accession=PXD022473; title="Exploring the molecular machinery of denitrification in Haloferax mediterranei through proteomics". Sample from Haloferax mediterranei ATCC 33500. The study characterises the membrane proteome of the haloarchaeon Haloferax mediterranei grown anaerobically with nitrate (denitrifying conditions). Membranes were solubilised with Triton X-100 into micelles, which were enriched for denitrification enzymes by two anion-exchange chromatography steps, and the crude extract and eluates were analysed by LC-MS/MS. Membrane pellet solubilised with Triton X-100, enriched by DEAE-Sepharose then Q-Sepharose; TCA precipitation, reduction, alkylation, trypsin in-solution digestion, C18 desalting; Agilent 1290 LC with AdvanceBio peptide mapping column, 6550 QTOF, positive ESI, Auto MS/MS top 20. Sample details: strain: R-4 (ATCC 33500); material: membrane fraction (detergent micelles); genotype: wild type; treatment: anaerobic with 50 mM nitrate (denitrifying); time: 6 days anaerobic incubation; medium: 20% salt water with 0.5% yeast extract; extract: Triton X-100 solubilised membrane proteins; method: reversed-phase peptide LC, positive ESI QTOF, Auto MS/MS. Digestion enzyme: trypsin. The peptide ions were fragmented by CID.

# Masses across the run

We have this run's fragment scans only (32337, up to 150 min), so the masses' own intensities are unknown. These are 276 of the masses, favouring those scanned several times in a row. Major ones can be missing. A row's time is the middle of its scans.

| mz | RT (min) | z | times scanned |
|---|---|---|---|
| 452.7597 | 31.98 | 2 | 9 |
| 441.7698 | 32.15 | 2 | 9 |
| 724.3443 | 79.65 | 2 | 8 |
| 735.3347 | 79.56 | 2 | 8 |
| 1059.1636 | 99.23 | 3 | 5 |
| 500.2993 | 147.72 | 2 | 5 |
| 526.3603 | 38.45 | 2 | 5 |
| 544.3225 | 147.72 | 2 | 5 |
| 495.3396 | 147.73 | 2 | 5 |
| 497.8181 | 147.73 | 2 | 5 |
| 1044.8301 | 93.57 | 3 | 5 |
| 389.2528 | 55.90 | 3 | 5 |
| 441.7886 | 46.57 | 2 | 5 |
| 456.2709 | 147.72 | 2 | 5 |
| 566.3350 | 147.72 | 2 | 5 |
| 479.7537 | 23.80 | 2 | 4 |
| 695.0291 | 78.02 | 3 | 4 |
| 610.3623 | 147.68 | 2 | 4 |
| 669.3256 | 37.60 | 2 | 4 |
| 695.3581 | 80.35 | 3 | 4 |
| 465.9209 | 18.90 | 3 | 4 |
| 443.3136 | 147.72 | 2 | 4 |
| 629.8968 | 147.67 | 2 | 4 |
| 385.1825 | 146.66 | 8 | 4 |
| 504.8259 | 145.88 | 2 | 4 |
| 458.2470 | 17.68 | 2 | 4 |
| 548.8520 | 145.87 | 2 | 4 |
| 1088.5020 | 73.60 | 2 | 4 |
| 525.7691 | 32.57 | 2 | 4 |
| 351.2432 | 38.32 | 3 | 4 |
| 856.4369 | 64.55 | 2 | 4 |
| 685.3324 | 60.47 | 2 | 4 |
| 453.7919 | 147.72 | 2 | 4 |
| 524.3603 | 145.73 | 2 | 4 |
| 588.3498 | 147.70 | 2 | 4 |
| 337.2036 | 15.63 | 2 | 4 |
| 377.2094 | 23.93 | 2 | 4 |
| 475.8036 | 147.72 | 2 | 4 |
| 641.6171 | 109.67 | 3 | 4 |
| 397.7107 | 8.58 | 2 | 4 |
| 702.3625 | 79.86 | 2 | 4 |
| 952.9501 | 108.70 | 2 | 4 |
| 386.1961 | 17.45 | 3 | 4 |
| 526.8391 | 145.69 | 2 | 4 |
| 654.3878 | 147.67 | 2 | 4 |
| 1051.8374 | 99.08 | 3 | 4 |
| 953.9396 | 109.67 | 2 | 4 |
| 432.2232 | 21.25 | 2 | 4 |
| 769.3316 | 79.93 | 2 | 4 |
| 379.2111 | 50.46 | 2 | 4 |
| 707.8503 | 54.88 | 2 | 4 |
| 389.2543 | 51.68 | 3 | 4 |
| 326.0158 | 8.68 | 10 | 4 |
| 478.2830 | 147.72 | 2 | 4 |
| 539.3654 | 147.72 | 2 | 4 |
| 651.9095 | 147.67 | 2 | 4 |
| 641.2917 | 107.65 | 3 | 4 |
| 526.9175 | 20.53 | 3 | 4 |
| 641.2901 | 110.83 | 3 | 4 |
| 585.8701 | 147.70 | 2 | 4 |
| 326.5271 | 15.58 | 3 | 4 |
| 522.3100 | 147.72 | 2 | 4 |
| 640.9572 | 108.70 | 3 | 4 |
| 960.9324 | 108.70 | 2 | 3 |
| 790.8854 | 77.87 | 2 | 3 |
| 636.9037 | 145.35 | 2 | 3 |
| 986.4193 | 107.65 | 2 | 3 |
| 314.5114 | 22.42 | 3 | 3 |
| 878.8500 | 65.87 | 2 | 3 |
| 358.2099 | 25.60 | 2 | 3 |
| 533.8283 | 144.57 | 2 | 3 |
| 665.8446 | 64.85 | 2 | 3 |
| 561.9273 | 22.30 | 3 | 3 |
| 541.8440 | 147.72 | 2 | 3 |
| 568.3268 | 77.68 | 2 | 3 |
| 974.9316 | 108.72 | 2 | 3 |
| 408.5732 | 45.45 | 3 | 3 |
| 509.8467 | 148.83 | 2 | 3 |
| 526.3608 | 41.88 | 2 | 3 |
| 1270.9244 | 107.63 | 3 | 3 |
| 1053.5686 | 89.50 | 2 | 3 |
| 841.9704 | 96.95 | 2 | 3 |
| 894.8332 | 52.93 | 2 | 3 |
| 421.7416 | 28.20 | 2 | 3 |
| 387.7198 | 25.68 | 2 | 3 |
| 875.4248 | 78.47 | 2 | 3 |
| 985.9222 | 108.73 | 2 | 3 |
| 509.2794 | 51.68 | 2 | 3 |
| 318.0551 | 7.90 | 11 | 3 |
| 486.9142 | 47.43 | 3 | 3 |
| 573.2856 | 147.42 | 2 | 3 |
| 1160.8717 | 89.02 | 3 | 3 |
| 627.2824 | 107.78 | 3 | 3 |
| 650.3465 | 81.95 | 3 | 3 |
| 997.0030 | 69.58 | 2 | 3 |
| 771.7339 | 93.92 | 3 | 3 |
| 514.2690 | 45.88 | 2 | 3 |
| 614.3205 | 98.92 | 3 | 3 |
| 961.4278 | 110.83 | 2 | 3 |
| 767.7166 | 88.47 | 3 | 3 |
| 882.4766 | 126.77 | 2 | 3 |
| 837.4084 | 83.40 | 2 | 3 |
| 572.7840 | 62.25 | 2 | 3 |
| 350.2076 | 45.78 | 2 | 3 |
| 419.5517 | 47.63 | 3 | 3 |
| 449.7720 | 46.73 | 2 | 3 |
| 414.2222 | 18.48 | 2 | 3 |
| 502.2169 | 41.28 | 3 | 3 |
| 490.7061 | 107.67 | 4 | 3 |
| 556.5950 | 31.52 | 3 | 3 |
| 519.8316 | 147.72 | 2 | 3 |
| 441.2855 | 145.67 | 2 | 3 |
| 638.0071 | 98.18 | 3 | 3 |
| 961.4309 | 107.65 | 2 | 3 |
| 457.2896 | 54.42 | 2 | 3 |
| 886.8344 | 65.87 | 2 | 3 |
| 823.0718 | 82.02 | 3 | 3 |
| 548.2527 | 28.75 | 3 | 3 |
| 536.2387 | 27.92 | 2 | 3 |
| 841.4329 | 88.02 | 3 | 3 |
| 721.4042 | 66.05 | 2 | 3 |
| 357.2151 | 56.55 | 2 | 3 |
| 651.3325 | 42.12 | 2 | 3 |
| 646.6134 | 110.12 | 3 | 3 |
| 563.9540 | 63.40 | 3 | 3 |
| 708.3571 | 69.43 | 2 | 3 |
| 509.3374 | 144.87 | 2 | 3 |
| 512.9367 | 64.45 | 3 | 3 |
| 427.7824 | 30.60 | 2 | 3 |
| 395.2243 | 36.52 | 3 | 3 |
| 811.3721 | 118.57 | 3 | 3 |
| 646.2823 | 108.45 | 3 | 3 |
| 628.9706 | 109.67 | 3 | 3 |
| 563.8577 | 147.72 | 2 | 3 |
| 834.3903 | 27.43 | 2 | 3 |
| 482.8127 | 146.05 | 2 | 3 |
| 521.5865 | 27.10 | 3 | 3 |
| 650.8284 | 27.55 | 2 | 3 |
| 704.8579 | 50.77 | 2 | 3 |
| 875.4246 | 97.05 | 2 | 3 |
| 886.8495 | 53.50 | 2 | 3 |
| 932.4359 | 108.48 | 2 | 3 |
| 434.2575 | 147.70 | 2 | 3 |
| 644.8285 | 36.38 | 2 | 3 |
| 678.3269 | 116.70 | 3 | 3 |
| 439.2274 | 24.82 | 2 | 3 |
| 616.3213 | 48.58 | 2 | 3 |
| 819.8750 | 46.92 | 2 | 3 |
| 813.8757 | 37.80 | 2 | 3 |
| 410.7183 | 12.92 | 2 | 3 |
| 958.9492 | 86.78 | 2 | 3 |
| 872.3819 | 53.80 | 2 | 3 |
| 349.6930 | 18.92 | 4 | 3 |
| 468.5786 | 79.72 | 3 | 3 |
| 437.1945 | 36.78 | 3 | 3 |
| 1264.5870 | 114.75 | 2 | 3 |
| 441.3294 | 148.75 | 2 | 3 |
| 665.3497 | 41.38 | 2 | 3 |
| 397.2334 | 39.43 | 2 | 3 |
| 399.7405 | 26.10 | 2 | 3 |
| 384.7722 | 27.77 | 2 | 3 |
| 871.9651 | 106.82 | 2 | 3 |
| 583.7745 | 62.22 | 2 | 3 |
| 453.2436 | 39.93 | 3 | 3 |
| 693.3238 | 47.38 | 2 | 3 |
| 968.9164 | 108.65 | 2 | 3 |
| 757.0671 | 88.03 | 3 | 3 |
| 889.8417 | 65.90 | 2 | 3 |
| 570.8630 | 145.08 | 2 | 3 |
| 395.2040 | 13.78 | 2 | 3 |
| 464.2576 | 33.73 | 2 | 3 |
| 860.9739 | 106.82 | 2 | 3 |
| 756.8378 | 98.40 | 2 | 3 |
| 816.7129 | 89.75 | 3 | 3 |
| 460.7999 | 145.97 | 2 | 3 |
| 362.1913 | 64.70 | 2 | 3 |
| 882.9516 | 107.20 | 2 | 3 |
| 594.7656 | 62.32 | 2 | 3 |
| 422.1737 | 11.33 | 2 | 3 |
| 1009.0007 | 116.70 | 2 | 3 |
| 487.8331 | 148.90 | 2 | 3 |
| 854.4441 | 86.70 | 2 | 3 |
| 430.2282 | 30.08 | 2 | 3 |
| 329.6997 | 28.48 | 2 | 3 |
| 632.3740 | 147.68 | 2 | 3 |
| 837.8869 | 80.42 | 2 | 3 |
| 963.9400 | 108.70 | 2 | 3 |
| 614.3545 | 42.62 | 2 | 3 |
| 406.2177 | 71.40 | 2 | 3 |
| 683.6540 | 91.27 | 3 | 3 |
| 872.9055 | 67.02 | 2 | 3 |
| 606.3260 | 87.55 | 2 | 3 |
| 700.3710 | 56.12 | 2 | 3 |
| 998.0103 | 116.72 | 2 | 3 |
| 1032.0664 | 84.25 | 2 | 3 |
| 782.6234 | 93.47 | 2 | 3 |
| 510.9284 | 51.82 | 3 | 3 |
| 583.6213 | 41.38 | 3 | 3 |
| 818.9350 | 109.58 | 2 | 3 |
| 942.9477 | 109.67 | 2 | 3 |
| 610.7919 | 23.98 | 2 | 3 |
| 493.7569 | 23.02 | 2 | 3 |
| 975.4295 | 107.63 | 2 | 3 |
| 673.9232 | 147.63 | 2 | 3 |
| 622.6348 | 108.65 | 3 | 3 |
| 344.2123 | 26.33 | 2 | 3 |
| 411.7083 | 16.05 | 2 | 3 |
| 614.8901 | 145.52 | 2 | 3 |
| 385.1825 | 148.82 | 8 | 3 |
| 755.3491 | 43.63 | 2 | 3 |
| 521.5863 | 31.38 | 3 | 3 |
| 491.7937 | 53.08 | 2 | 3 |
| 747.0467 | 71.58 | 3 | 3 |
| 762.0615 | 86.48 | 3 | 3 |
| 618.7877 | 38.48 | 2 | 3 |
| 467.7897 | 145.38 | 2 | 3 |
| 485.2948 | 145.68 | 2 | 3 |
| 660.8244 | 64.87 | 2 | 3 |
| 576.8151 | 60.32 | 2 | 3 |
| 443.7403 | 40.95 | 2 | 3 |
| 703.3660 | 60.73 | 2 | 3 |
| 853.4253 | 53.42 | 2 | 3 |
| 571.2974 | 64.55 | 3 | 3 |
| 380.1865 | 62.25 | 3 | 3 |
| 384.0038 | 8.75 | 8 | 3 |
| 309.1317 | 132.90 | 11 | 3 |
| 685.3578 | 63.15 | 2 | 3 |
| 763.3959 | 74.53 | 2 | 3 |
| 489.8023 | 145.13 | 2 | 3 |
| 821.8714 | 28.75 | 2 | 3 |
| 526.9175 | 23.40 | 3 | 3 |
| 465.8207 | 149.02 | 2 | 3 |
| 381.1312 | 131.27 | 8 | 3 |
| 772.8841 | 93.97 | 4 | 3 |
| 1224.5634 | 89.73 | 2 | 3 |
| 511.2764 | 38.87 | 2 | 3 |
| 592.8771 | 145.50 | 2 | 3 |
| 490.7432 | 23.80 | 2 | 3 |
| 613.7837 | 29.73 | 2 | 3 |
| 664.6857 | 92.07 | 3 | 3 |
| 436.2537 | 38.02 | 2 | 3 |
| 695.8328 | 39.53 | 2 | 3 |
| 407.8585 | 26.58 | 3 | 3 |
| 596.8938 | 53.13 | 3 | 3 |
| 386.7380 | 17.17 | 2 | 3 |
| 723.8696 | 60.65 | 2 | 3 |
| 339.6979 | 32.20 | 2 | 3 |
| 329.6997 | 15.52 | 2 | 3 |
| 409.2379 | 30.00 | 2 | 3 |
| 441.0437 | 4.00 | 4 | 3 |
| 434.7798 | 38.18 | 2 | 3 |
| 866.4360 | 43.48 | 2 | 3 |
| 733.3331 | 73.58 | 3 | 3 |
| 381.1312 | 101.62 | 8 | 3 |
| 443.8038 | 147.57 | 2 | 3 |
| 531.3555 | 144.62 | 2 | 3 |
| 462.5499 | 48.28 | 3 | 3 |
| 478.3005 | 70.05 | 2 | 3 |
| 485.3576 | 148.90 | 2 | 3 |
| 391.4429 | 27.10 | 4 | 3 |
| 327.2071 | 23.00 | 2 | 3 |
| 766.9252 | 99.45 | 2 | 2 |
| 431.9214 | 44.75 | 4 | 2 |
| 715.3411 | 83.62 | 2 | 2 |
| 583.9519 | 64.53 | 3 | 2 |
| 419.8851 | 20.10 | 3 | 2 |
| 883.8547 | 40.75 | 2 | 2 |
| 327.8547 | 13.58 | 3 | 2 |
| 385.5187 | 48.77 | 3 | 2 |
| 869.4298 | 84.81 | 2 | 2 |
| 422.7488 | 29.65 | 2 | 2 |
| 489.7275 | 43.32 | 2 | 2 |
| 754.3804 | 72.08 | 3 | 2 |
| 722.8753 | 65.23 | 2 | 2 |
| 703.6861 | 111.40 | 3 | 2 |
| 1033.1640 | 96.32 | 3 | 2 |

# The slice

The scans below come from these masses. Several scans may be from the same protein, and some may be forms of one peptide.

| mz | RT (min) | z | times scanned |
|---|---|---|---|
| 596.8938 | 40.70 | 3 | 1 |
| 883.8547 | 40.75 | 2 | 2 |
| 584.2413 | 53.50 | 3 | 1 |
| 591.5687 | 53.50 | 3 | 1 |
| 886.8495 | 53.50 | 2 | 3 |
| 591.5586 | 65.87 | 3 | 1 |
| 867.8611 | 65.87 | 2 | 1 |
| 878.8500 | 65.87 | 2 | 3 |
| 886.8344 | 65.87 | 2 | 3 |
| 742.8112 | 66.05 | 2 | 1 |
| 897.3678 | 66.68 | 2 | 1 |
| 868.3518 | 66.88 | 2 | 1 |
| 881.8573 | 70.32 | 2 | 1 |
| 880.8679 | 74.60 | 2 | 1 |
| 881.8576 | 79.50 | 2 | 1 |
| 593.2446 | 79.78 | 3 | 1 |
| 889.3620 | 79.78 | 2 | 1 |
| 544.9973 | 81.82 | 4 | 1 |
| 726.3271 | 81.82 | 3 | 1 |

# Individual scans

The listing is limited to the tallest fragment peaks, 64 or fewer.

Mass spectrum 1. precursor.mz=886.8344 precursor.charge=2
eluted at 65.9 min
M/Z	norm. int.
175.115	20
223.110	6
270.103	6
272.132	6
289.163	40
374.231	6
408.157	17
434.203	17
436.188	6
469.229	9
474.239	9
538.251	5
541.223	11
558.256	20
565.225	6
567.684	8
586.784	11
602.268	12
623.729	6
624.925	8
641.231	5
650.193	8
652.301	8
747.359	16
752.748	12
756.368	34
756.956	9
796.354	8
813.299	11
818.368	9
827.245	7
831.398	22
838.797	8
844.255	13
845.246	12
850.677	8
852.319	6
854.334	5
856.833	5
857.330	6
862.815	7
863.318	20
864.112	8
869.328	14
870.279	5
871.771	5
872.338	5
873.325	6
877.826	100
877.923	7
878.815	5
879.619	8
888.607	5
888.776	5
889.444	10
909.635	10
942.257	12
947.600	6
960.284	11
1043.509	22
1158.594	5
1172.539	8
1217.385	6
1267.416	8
First choice: SYFEMMDSSVPGDNR and a calcium ion in place of two protons (+37.947 Da), position not fixed by the fragments [0.40]
Fragment matches: 175.115 y1, 223.110 a2, 272.132 y2-NH3, 289.163 y2, 558.256 y5, 827.245 b6, 831.398 y8, 877.826 precursor-H2O²⁺, 942.257 b7

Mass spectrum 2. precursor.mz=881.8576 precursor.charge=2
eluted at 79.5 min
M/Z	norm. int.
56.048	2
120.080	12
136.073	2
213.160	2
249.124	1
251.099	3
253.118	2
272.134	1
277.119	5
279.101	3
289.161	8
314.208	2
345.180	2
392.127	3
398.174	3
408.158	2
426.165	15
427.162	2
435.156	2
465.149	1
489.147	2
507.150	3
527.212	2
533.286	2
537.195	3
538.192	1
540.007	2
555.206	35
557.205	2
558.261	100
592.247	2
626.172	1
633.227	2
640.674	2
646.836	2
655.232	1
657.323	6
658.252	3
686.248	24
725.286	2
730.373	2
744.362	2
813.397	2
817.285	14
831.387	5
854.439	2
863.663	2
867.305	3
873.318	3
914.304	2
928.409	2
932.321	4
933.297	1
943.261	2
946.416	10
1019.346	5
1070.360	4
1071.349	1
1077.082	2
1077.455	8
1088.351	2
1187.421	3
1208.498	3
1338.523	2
First choice: (+27.99)-SYFEMMDSSVPGDNR [0.85]
Fragment matches: 120.080 imm(F), 136.073 imm(Y), 249.124 internal FE-CO, 251.099 a2, 272.134 y2-NH3, 277.119 internal FE, 279.101 b2, 289.161 y2, 392.127 internal EMM, 398.174 a3, 408.158 b3-H2O, 426.165 b3, 465.149 internal MMDS, 527.212 a4, 537.195 b4-H2O, 555.206 b4, 558.261 y5, 657.323 y6, 658.252 a5, 686.248 b5, 744.362 y7, 817.285 b6, 831.387 y8, 914.304 b7-H2O, 928.409 y9-H2O, 932.321 b7, 946.416 y9, 1019.346 b8, 1077.455 y10, 1187.421 b10-H2O, 1208.498 y11

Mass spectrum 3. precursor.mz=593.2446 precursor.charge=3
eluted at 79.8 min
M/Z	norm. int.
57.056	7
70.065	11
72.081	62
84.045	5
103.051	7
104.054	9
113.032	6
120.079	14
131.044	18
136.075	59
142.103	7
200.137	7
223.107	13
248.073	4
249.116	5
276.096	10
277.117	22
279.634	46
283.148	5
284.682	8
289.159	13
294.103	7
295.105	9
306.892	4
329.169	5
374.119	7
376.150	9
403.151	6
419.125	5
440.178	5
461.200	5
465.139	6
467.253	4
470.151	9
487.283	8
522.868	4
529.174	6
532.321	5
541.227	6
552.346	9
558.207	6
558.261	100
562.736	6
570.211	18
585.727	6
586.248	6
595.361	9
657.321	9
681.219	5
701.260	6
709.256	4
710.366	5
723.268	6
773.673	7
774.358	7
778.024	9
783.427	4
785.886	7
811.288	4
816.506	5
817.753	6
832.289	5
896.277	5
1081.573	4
Relative to scan 2, this peptide measures about 15.01 Da heavier. The peaks in common include scan 2's y2, y5 and y6. Moved by the same mass: scan 2's b4 to 570.211, b5 to 701.260, b6 to 832.289.
First choice: (+43.01)-SYFEMMDSSVPGDNR [0.90]
Fragment matches: 70.065 imm(P), 72.081 imm(V), 84.045 imm(E-H2O), 103.051 a1, 104.054 imm(M), 120.079 imm(F), 131.044 b1, 136.075 imm(Y), 276.096 b2-H2O, 277.117 internal FE, 279.634 y5²⁺, 289.159 y2, 294.103 b2, 329.169 y6²⁺, 440.178 internal YFE, 461.200 y4, 465.139 internal MMDS, 541.227 y5-NH3, 558.261 y5, 570.211 b4, 657.321 y6, 701.260 b5, 832.289 b6

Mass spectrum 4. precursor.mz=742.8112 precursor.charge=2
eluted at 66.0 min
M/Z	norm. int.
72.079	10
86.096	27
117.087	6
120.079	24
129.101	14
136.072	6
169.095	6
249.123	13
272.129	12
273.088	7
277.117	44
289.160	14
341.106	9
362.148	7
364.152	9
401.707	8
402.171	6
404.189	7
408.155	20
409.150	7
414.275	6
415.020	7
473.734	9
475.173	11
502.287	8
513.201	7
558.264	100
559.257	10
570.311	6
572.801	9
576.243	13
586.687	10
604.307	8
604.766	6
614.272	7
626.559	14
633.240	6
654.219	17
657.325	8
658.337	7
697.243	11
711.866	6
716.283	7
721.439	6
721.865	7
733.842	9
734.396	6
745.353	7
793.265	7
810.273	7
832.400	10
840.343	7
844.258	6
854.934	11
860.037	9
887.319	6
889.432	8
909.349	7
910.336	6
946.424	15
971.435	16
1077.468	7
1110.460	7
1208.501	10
Compared with scan 2, the neutral mass is about 278.09 Da lighter. The peaks in common include that scan's y2, y5, y6, y9, y10 and y11. Shifted by that mass: that scan's b4 to 277.117 (b2 here), b5 to 408.155 (b3 here), b7 to 654.219 (b5 here).
First choice: FEMMDSSVPGDNR [0.99]
Fragment matches: 72.079 imm(V), 120.079 imm(F), 249.123 a2, 277.117 b2, 289.160 y2, 404.189 y3, 408.155 b3, 558.264 y5, 604.766 y11²⁺, 654.219 b5, 657.325 y6, 810.273 b7-H2O, 909.349 b8-H2O, 946.424 y9, 1077.468 y10, 1208.501 y11

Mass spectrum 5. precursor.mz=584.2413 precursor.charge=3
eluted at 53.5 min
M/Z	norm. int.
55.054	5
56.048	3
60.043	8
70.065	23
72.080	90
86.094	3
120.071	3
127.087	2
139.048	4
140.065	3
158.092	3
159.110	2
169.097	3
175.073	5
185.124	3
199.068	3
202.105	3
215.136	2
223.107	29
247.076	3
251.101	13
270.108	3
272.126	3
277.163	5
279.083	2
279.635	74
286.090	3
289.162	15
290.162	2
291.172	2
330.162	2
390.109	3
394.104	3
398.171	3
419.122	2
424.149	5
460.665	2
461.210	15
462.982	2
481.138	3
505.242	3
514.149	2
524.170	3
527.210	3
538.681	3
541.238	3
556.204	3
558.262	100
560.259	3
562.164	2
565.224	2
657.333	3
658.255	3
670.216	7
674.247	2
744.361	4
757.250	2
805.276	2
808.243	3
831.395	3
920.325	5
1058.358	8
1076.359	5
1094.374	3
Relative to scan 2, this peptide measures about 12.00 Da lighter. Shared peaks include scan 2's y2, y5, y6, y7 and y8. Shifted by that mass: scan 2's b5 to 674.247, b6 to 805.276, b7 to 920.325.
First choice: SYFEM(+15.99)MDSSVPGDNR [0.50]; or SYFEMM(+15.99)DSSVPGDNR [0.45]
Fragment matches for the first candidate: 70.065 imm(P), 72.080 imm(V), 158.092 y1-NH3, 175.073 internal SS, 223.107 a2, 247.076 internal MD, 251.101 b2, 270.108 internal PGD, 279.083 internal M(+15.99)M, 279.635 y5²⁺, 289.162 y2, 398.171 b3, 461.210 y4, 481.138 internal M(+15.99)MDS, 527.210 b4, 541.238 y5-NH3, 558.262 y5, 657.333 y6, 674.247 b5, 744.361 y7, 805.276 b6, 831.395 y8, 920.325 b7, 1076.359 b9-H2O, 1094.374 b9

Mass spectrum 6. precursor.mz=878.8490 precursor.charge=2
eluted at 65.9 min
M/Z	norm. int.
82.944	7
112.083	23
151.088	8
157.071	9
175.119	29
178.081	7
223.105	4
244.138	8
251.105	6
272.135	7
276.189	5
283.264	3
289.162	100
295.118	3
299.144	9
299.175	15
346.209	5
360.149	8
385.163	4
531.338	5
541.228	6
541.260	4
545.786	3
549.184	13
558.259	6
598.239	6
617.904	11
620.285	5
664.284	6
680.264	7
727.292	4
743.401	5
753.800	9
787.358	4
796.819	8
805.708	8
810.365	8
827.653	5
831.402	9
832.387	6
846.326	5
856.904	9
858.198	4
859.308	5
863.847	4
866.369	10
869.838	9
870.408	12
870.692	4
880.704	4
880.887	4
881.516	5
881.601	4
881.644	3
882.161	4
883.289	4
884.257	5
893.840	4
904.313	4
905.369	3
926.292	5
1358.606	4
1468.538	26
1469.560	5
First choice: SYFEMMDSSVPGDNR + a sodium ion in place of a proton (+21.982 Da) (site open) [0.30]
Fragment matches: 175.119 y1, 223.105 a2, 251.105 b2, 272.135 y2-NH3, 289.162 y2, 541.228 y5-NH3, 558.259 y5, 680.264 y12²⁺, 753.800 y13²⁺, 831.402 y8, 869.838 precursor-H2O²⁺, 926.292 b7, 1468.538 b13

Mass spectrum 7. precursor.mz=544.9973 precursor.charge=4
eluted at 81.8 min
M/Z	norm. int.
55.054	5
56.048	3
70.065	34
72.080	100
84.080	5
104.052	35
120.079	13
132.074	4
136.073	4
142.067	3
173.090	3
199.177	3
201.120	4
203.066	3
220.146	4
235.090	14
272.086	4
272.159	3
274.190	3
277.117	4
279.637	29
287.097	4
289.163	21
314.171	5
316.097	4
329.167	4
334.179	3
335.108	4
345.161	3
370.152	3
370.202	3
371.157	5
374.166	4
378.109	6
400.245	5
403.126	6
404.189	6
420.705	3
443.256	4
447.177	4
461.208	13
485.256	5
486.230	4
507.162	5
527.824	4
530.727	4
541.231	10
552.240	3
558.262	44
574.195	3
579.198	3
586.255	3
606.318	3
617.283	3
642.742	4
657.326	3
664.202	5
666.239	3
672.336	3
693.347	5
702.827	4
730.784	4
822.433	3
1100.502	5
Against scan 3, the neutral mass is about 399.25 Da heavier. Recurring here: that scan's y2, y4, y5, y5²⁺, y6 and y6²⁺. Moved by the same mass: that scan's b2 to 693.347 (b6 here), b5 to 1100.502 (b9 here).
First choice: TAVK(+43.01)SYFEMMDSSVPGDNR [0.85]
Fragment matches: 70.065 imm(P), 72.080 imm(V), 104.052 imm(M), 120.079 imm(F), 136.073 imm(Y), 173.090 b2, 203.066 internal DS, 272.159 b3, 277.117 internal FE, 279.637 y5²⁺, 287.097 internal GDN, 289.163 y2, 329.167 y6²⁺, 404.189 y3, 443.256 b4, 461.208 y4, 530.727 y10-NH3²⁺, 541.231 y5-NH3, 558.262 y5, 657.326 y6, 693.347 b6, 1100.502 b9

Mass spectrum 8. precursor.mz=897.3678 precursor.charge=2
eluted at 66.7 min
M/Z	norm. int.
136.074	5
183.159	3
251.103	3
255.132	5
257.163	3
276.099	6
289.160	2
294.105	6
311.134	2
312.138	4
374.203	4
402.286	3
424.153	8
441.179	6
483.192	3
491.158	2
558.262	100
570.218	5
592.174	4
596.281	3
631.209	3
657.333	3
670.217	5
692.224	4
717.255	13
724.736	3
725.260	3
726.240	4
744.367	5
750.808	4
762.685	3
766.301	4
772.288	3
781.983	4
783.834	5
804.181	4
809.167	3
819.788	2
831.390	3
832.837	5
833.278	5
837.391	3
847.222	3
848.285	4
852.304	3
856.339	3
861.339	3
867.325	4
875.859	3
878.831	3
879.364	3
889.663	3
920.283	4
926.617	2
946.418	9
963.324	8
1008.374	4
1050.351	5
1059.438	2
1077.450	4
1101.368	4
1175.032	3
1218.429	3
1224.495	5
Against scan 3, the neutral mass is about 16.01 Da heavier. The peaks in common include that scan's b2, b4, y2, y5 and y6. Moved by the same mass: scan 3's b5 to 717.255, b6 to 848.285.
First choice: (+43.01)-SYFEM(+15.99)MDSSVPGDNR [0.90]
Fragment matches: 136.074 imm(Y), 276.099 b2-H2O, 289.160 y2, 294.105 b2, 424.153 internal FEM(+15.99), 441.179 b3, 558.262 y5, 570.218 b4, 657.333 y6, 717.255 b5, 744.367 y7, 750.808 y13²⁺, 831.390 y8, 848.285 b6, 946.418 y9, 963.324 b7, 1050.351 b8, 1059.438 y10-H2O, 1077.450 y10, 1218.429 b10-H2O, 1224.495 y11

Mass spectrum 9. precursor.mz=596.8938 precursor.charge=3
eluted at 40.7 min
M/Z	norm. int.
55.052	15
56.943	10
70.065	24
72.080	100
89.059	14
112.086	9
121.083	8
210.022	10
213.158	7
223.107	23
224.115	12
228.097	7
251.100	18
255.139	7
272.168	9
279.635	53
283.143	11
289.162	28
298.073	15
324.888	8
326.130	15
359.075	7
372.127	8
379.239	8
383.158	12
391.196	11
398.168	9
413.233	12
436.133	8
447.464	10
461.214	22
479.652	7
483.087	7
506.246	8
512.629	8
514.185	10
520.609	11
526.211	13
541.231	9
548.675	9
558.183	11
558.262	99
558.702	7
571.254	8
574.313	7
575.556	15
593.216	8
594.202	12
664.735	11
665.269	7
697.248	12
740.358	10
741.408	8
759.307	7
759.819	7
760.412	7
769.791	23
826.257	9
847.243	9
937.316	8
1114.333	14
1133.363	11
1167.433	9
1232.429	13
First choice: SYFEMM(+15.99)DSSVPGDNR, carrying a potassium ion in place of a proton (+37.956 Da) at an undetermined site [0.20]; or SYFEM(+15.99)MDSSVPGDNR with a potassium ion in place of a proton (+37.956 Da); the site is not settled [0.20]
Fragment matches for the first candidate: 70.065 imm(P), 72.080 imm(V), 112.086 imm(R-NH3), 223.107 a2, 251.100 b2, 279.635 y5²⁺, 289.162 y2, 398.168 b3, 461.214 y4, 541.231 y5-NH3, 558.262 y5, 575.556 precursor-CH4SO³⁺, 769.791 y13²⁺, 1114.333 b9-H2O

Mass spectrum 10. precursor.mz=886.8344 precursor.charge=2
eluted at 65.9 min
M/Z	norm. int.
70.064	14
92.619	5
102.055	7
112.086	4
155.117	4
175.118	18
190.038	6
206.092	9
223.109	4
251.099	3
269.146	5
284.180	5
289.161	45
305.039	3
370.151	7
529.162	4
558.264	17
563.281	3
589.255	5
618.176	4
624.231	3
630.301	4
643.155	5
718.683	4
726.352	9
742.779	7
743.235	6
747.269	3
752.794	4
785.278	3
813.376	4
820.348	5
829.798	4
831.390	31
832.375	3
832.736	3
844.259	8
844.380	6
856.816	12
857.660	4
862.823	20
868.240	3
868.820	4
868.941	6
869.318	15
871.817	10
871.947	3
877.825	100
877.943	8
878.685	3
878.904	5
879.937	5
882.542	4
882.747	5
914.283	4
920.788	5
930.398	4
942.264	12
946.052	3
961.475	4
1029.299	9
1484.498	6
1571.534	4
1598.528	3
First choice: SYFEMMDSSVPGDNR with a calcium ion in place of two protons (+37.947 Da) (unlocalised) [0.25]
Fragment matches: 70.064 imm(P), 112.086 imm(R-NH3), 175.118 y1, 223.109 a2, 251.099 b2, 289.161 y2, 558.264 y5, 726.352 y7-H2O, 813.376 y8-H2O, 831.390 y8, 877.825 precursor-H2O²⁺, 942.264 b7, 1029.299 b8, 1484.498 b13, 1598.528 b14

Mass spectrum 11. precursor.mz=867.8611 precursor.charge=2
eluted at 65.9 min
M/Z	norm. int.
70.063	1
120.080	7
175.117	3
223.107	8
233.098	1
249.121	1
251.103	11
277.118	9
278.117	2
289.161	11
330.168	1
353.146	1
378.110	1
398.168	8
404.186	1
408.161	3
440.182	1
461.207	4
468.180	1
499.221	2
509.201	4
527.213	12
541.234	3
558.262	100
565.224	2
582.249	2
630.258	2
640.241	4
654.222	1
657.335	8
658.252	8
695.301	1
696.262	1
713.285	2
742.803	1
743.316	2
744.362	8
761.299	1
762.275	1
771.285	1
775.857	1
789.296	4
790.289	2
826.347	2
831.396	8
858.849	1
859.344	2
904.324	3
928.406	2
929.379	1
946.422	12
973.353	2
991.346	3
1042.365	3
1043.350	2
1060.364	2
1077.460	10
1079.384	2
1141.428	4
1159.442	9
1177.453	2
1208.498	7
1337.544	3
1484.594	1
Against scan 2, the neutral mass is about 27.99 Da lighter. Recurring here: scan 2's y2, y5, y6, y7, y8, y9, y10 and y11. Shifted by that mass: that scan's b2 to 251.103, b3 to 398.168, b4 to 527.213, b5 to 658.252, b6 to 789.296.
First choice: SYFEMMDSSVPGDNR [0.99]
Fragment matches: 70.063 imm(P), 120.080 imm(F), 175.117 y1, 223.107 a2, 249.121 internal FE-CO, 251.103 b2, 277.118 internal FE, 289.161 y2, 398.168 b3, 404.186 y3, 408.161 internal FEM, 440.182 internal YFE, 461.207 y4, 499.221 a4, 509.201 b4-H2O, 527.213 b4, 541.234 y5-NH3, 558.262 y5, 630.258 a5, 640.241 b5-H2O, 657.335 y6, 658.252 b5, 742.803 y13²⁺, 744.362 y7, 761.299 a6, 771.285 b6-H2O, 789.296 b6, 831.396 y8, 858.849 precursor-H2O²⁺, 859.344 precursor-NH3²⁺, 904.324 b7, 928.406 y9-H2O, 929.379 y9-NH3, 946.422 y9, 973.353 b8-H2O, 991.346 b8, 1060.364 b9-H2O, 1077.460 y10, 1159.442 b10-H2O, 1177.453 b10, 1208.498 y11, 1337.544 y12, 1484.594 y13

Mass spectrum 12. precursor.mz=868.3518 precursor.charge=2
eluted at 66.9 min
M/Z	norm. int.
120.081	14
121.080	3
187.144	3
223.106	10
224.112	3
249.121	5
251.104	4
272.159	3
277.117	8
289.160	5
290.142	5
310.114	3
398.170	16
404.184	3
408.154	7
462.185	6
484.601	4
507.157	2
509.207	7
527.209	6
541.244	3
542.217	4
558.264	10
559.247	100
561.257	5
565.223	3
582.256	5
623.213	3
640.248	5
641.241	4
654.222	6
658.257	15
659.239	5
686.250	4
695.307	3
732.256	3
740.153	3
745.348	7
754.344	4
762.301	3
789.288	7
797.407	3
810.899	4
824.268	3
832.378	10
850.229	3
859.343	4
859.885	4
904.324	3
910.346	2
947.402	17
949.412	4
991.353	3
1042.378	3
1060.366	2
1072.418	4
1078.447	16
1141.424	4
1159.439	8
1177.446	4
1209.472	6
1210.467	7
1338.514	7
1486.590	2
Compared with scan 11, this peptide measures about 0.98 Da heavier. Shared peaks include that scan's b2, b3, b4, b5, b6, b7, b8 and b10. Shifted by that mass: scan 11's y2 to 290.142, y4 to 462.185, y5 to 559.247, y7 to 745.348, y8 to 832.378.
First choice: SYFEMMDSSVPGDN(+0.98)R [0.70]
Fragment matches: 120.081 imm(F), 223.106 a2, 249.121 internal FE-CO, 251.104 b2, 277.117 internal FE, 290.142 y2, 398.170 b3, 408.154 internal FEM, 462.185 y4, 507.157 internal EMMD, 509.207 b4-H2O, 527.209 b4, 541.244 y5-H2O, 542.217 y5-NH3, 559.247 y5, 640.248 b5-H2O, 658.257 b5, 745.348 y7, 789.288 b6, 832.378 y8, 859.343 precursor-H2O²⁺, 904.324 b7, 947.402 y9, 991.353 b8, 1060.366 b9-H2O, 1078.447 y10, 1159.439 b10-H2O, 1177.446 b10, 1209.472 y11, 1210.467 y11 iso1, 1338.514 y12

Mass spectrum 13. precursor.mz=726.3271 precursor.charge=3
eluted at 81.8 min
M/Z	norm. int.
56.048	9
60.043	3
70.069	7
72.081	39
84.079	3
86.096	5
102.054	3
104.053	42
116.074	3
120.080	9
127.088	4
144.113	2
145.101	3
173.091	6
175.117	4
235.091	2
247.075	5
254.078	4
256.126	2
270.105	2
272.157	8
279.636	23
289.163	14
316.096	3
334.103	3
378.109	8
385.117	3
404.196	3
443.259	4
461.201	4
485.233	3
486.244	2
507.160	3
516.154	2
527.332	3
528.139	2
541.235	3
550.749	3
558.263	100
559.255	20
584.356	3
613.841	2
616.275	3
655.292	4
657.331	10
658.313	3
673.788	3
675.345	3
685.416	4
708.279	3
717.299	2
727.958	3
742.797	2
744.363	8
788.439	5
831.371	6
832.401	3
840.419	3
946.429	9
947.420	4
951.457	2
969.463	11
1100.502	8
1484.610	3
The same neutral mass as scan 7, at another charge and at about the same time. Recurring here: that scan's b4, b9, y2, y3, y4, y5, y5²⁺ and y6.
First choice: TAVK(+43.01)SYFEMMDSSVPGDNR [0.85]
Fragment matches: 60.043 imm(S), 72.081 imm(V), 102.054 imm(E), 104.053 imm(M), 120.080 imm(F), 173.091 b2, 175.117 y1, 247.075 internal MD, 270.105 internal PGD, 272.157 b3, 279.636 y5²⁺, 289.163 y2, 316.096 internal MDS-H2O, 334.103 internal MDS, 404.196 y3, 443.259 b4, 461.201 y4, 485.233 b8²⁺, 541.235 y5-NH3, 550.749 b9²⁺, 558.263 y5, 616.275 b10²⁺, 657.331 y6, 673.788 b11²⁺, 675.345 b6-H2O, 717.299 b12²⁺, 742.797 y13²⁺, 744.363 y7, 840.419 b7, 946.429 y9, 951.457 b8-H2O, 969.463 b8, 1100.502 b9, 1484.610 y13

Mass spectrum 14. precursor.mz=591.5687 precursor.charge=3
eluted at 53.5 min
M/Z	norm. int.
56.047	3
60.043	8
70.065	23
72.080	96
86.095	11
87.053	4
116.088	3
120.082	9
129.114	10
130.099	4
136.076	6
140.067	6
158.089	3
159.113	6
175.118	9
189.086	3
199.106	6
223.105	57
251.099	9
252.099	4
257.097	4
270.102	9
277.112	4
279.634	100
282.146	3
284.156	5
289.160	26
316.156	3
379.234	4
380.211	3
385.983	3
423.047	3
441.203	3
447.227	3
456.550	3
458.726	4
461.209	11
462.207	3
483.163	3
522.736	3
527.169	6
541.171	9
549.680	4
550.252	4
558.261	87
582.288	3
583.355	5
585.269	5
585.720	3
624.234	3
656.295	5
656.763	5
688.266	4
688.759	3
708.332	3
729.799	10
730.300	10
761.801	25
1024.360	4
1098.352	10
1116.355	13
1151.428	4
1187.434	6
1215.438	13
Relative to scan 11, the neutral mass is about 37.98 Da heavier. Shared peaks include scan 11's b2, y1, y2, y4 and y5. Moved by the same mass, divided by the ion's charge: that scan's b10 to 1215.438, y13²⁺ to 761.801.
First choice: SYFEM(+15.99)MDSSVPGDNR + a sodium ion in place of a proton (+21.982 Da) (site open) [0.55]; or SYFEMM(+15.99)DSSVPGDNR plus a sodium ion in place of a proton (+21.982 Da), site not determined [0.30]
Fragment matches for the first candidate: 70.065 imm(P), 72.080 imm(V), 120.082 imm(F), 129.114 imm(R), 136.076 imm(Y), 175.118 y1, 223.105 a2, 251.099 b2, 279.634 y5²⁺, 289.160 y2, 461.209 y4, 558.261 y5, 688.266 y12²⁺, 729.799 y13-CH4SO²⁺, 730.300 y13-CH4SO²⁺ iso1, 761.801 y13²⁺, 1098.352 b9-H2O, 1116.355 b9, 1151.428 b10-CH4SO, 1187.434 a10, 1215.438 b10

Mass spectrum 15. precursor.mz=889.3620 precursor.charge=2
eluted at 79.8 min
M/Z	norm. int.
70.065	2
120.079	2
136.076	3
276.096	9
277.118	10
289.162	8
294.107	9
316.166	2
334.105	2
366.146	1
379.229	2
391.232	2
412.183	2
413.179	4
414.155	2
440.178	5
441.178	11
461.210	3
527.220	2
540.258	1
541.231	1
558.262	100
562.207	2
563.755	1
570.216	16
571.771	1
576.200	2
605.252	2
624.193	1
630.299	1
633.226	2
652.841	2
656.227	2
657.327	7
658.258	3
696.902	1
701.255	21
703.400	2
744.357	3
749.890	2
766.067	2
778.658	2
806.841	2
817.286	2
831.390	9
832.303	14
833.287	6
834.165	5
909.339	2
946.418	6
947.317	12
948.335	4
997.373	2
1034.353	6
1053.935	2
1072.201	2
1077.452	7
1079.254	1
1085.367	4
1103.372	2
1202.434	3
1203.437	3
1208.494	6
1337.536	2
The same neutral mass as scan 3, at another charge and at about the same time. Shared peaks include scan 3's b2, b4, b5, b6, y2, y4, y5 and y6.
First choice: (+43.01)-SYFEMMDSSVPGDNR [0.90]
Fragment matches: 70.065 imm(P), 120.079 imm(F), 136.076 imm(Y), 276.096 b2-H2O, 277.118 internal FE, 289.162 y2, 294.107 b2, 334.105 internal MDS, 413.179 a3, 440.178 internal YFE, 441.178 b3, 461.210 y4, 541.231 y5-NH3, 558.262 y5, 570.216 b4, 657.327 y6, 701.255 b5, 744.357 y7, 831.390 y8, 832.303 b6, 946.418 y9, 947.317 b7, 1034.353 b8, 1077.452 y10, 1103.372 b9-H2O, 1202.434 b10-H2O, 1203.437 b10-H2O iso1, 1208.494 y11, 1337.536 y12

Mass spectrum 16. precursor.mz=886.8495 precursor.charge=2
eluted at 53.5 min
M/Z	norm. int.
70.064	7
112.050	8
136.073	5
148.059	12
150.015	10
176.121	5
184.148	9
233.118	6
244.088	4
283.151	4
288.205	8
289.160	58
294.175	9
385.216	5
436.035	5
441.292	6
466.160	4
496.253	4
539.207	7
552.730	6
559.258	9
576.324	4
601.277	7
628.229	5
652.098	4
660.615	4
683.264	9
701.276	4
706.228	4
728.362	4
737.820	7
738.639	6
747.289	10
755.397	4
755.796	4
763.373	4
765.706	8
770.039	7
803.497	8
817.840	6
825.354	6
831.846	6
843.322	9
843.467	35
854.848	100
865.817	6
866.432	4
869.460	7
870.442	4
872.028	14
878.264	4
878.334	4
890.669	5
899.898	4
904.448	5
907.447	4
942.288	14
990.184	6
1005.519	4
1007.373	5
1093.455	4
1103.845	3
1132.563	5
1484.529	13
First choice: no peptide assigned

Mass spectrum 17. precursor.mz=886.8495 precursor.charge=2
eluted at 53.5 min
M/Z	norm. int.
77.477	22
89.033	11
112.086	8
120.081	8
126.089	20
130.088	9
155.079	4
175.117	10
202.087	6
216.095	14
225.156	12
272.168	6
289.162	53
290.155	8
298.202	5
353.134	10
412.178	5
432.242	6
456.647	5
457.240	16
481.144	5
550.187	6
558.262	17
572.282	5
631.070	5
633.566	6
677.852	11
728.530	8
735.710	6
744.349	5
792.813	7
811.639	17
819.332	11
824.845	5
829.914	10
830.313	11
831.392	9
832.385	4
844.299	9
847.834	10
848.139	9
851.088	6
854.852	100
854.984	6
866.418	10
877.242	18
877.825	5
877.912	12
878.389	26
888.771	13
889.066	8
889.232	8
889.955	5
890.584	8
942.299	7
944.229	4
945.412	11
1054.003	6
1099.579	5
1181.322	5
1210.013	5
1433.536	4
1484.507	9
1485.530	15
First choice: SYFEM(+15.99)MDSSVPGDNR plus a sodium ion in place of a proton (+21.982 Da), site not determined [0.20]; or SYFEMM(+15.99)DSSVPGDNR, carrying a sodium ion in place of a proton (+21.982 Da) at an undetermined site [0.20]
Fragment matches for the first candidate: 112.086 imm(R-NH3), 120.081 imm(F), 175.117 y1, 289.162 y2, 558.262 y5, 744.349 y7, 831.392 y8, 877.825 precursor-H2O²⁺, 942.299 b7, 1484.507 b13

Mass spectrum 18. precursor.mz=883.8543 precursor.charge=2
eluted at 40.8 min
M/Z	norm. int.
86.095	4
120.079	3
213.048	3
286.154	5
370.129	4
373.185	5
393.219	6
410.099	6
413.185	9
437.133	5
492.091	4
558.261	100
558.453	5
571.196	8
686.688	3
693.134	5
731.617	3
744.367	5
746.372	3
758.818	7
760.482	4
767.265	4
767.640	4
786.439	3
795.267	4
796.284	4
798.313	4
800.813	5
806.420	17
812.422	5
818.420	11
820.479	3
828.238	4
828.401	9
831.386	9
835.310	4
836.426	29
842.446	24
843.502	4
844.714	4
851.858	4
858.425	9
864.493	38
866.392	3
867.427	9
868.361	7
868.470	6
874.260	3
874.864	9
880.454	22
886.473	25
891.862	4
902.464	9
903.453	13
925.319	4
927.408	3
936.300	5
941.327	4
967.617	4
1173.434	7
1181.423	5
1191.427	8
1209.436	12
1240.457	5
Against scan 8, this peptide measures about 27.03 Da lighter. The peaks in common include that scan's y5, y7 and y8. Shifted by that mass: scan 8's b7 to 936.300.
First choice: SYFEM(+15.99)M(+15.99)DSSVPGDNR [0.90]
Fragment matches: 120.079 imm(F), 437.133 internal M(+15.99)DSS, 558.261 y5, 744.367 y7, 758.818 y13²⁺, 831.386 y8, 874.864 precursor-H2O²⁺, 936.300 b7, 1191.427 b10-H2O, 1209.436 b10

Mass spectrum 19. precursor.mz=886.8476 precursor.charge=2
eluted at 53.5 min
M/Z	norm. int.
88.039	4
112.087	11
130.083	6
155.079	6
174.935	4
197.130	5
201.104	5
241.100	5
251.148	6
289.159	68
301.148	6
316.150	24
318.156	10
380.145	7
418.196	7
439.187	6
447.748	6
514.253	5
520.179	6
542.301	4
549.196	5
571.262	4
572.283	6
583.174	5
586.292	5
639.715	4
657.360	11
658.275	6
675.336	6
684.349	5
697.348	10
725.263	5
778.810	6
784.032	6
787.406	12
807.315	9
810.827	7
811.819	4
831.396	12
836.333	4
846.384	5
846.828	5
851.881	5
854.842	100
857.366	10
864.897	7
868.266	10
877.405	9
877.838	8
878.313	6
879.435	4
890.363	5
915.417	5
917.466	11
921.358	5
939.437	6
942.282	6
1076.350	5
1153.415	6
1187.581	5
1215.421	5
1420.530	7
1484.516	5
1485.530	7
First choice: unassigned

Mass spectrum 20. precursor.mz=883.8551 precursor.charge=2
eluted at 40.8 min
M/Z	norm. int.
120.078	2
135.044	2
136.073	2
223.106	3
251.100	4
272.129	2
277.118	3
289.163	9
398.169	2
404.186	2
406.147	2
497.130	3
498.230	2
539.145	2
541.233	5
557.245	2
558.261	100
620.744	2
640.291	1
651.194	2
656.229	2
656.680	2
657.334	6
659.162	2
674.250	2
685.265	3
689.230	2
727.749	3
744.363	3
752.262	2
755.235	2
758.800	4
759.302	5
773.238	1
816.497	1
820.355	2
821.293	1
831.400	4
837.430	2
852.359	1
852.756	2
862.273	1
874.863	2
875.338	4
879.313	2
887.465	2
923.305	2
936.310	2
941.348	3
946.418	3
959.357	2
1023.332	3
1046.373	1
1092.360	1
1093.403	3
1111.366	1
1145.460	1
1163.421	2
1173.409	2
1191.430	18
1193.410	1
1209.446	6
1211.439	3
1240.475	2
Same precursor as scan 18 and at about the same time. The peaks in common include that scan's b7, b10, y5, y7 and y8.
First choice: SYFEM(+15.99)M(+15.99)DSSVPGDNR [0.99]
Fragment matches: 120.078 imm(F), 136.073 imm(Y), 223.106 a2, 251.100 b2, 277.118 internal FE, 289.163 y2, 398.169 b3, 404.186 y3, 539.145 internal EM(+15.99)M(+15.99)D, 541.233 y5-NH3, 558.261 y5, 620.744 y11²⁺, 656.229 b5-H2O, 657.334 y6, 674.250 b5, 685.265 y12²⁺, 744.363 y7, 758.800 y13²⁺, 759.302 y13²⁺ iso1, 821.293 b6, 831.400 y8, 874.863 precursor-H2O²⁺, 875.338 precursor-NH3²⁺, 936.310 b7, 946.418 y9, 1023.332 b8, 1046.373 b9-CH4SO, 1092.360 b9-H2O, 1191.430 b10-H2O, 1209.446 b10, 1240.475 y11

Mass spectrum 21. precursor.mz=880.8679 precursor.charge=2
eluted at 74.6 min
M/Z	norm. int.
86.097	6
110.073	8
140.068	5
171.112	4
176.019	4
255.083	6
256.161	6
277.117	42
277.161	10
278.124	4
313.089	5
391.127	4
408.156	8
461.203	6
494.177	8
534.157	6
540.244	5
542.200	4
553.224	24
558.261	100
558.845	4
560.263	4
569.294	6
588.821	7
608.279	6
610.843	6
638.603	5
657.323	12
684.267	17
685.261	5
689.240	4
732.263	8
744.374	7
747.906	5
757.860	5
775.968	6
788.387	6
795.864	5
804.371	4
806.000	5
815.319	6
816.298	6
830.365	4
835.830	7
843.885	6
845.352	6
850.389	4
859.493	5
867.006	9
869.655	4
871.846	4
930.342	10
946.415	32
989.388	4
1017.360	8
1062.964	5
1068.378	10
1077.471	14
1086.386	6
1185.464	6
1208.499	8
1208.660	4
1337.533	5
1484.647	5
Compared with scan 11, this peptide measures about 26.01 Da heavier. Recurring here: scan 11's y4, y5, y6, y7, y9, y10, y11 and y12. Moved by the same mass: that scan's b2 to 277.117, b4 to 553.224, b5 to 684.267, b6 to 815.319, b7 to 930.342.
First choice: (+26.02)-SYFEMMDSSVPGDNR [0.85]
Fragment matches: 277.117 b2, 408.156 internal FEM, 461.203 y4, 540.244 y5-H2O, 553.224 b4, 558.261 y5, 657.323 y6, 684.267 b5, 744.374 y7, 815.319 b6, 871.846 precursor-H2O²⁺, 930.342 b7, 946.415 y9, 1017.360 b8, 1077.471 y10, 1086.386 b9-H2O, 1185.464 b10-H2O, 1208.499 y11, 1337.533 y12

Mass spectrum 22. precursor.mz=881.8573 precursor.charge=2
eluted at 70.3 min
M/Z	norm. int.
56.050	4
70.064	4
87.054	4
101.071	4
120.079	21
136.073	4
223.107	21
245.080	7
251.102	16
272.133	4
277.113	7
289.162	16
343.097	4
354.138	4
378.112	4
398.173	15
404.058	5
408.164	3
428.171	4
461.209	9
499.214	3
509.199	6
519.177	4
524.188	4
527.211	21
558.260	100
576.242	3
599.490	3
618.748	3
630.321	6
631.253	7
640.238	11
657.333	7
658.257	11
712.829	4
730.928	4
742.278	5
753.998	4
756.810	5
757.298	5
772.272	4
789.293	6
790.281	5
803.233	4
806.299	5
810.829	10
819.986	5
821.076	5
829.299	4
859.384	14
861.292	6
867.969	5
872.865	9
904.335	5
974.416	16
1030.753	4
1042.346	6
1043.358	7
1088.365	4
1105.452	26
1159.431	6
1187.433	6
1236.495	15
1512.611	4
First choice: SYFEMMDS(+27.99)SVPGDNR [0.45]; or SYFEMMDSS(+27.99)VPGDNR [0.45]
Fragment matches for the first candidate: 70.064 imm(P), 87.054 imm(N), 120.079 imm(F), 223.107 a2, 251.102 b2, 272.133 y2-NH3, 289.162 y2, 378.112 internal MMD, 398.173 b3, 461.209 y4, 509.199 b4-H2O, 527.211 b4, 558.260 y5, 618.748 y11²⁺, 640.238 b5-H2O, 657.333 y6, 658.257 b5, 756.810 y13²⁺, 789.293 b6, 859.384 y8, 872.865 precursor-H2O²⁺, 904.335 b7, 974.416 y9, 1088.365 b9-H2O, 1105.452 y10, 1187.433 b10-H2O, 1236.495 y11, 1512.611 y13

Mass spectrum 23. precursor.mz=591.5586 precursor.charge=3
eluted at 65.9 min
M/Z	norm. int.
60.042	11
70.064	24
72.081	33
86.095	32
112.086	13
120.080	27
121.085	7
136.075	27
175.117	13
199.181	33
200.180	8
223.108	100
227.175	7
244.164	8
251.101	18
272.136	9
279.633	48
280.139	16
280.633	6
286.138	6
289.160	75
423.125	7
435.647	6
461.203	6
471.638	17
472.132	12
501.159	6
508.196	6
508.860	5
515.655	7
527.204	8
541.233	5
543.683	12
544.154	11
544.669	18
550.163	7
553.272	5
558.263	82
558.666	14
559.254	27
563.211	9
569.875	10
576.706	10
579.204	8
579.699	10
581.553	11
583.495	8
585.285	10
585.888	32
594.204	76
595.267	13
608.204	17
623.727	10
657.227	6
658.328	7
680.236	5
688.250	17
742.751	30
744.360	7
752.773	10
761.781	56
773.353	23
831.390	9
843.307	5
Relative to scan 11, the neutral mass is about 37.95 Da heavier. The peaks in common include that scan's b2, b4, y1, y2, y4, y5, y7 and y8. Shifted by that mass, divided by the ion's charge: that scan's y13²⁺ to 761.781.
First choice: SYFEMMDSSVPGDNR with a calcium ion in place of two protons (+37.947 Da) (unlocalised) [0.90]
Fragment matches: 70.064 imm(P), 72.081 imm(V), 112.086 imm(R-NH3), 120.080 imm(F), 121.085 imm(F) iso1, 136.075 imm(Y), 175.117 y1, 223.108 a2, 251.101 b2, 272.136 y2-NH3, 279.633 y5²⁺, 289.160 y2, 461.203 y4, 527.204 b4, 541.233 y5-NH3, 558.263 y5, 585.888 precursor-NH3³⁺, 623.727 y11²⁺, 688.250 y12²⁺, 744.360 y7, 752.773 y13-H2O²⁺, 761.781 y13²⁺, 831.390 y8, 843.307 y14²⁺

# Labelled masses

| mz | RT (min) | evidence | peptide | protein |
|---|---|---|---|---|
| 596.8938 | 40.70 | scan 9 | SYFEMM(+15.99)DSSVPGDNR, carrying a potassium ion in place of a proton (+37.956 Da) at an undetermined site (only a guess) | phaP, if the peptide is right |
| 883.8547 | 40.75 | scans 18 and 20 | SYFEM(+15.99)M(+15.99)DSSVPGDNR | phaP |
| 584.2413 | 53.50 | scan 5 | SYFEM(+15.99)MDSSVPGDNR (site uncertain) | phaP |
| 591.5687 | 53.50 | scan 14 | SYFEM(+15.99)MDSSVPGDNR with a sodium ion in place of a proton (+21.982 Da) (unlocalised) (site uncertain) | phaP |
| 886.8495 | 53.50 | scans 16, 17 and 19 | SYFEM(+15.99)MDSSVPGDNR and a sodium ion in place of a proton (+21.982 Da), position not fixed by the fragments (only a guess) | phaP, if the peptide is right |
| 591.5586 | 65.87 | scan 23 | SYFEMMDSSVPGDNR with a calcium ion in place of two protons (+37.947 Da); the site is not settled | phaP |
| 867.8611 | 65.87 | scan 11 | SYFEMMDSSVPGDNR | phaP |
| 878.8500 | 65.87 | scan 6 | SYFEMMDSSVPGDNR with a sodium ion in place of a proton (+21.982 Da) (unlocalised) (only a guess) | phaP, if the peptide is right |
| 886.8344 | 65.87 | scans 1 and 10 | SYFEMMDSSVPGDNR with a calcium ion in place of two protons (+37.947 Da) (unlocalised) (only a guess) | phaP, if the peptide is right |
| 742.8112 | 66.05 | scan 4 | FEMMDSSVPGDNR | phaP |
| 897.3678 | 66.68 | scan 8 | (+43.01)-SYFEM(+15.99)MDSSVPGDNR | phaP |
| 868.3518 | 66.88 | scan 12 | SYFEMMDSSVPGDN(+0.98)R (uncertain) | phaP, if the peptide is right |
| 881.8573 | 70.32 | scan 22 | SYFEMMDS(+27.99)SVPGDNR (site uncertain) | phaP |
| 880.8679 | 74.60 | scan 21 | (+26.02)-SYFEMMDSSVPGDNR | phaP |
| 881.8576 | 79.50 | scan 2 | (+27.99)-SYFEMMDSSVPGDNR | phaP |
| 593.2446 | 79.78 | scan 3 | (+43.01)-SYFEMMDSSVPGDNR | phaP |
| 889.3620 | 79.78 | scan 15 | (+43.01)-SYFEMMDSSVPGDNR | phaP |
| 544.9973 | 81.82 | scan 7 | TAVK(+43.01)SYFEMMDSSVPGDNR | phaP |
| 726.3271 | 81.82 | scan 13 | TAVK(+43.01)SYFEMMDSSVPGDNR | phaP |

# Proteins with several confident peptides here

- Scans 2, 3, 4, 5, 7, 8, 11, 13, 14, 15, 18, 20, 21, 22 and 23: 3 peptides of PHA granule-associated protein PhaP (phaP, I3R9Z2). These scans cover residues 60-78 of its 154 residues. Scans 1, 6, 9, 10, 12 and 17 may belong here too.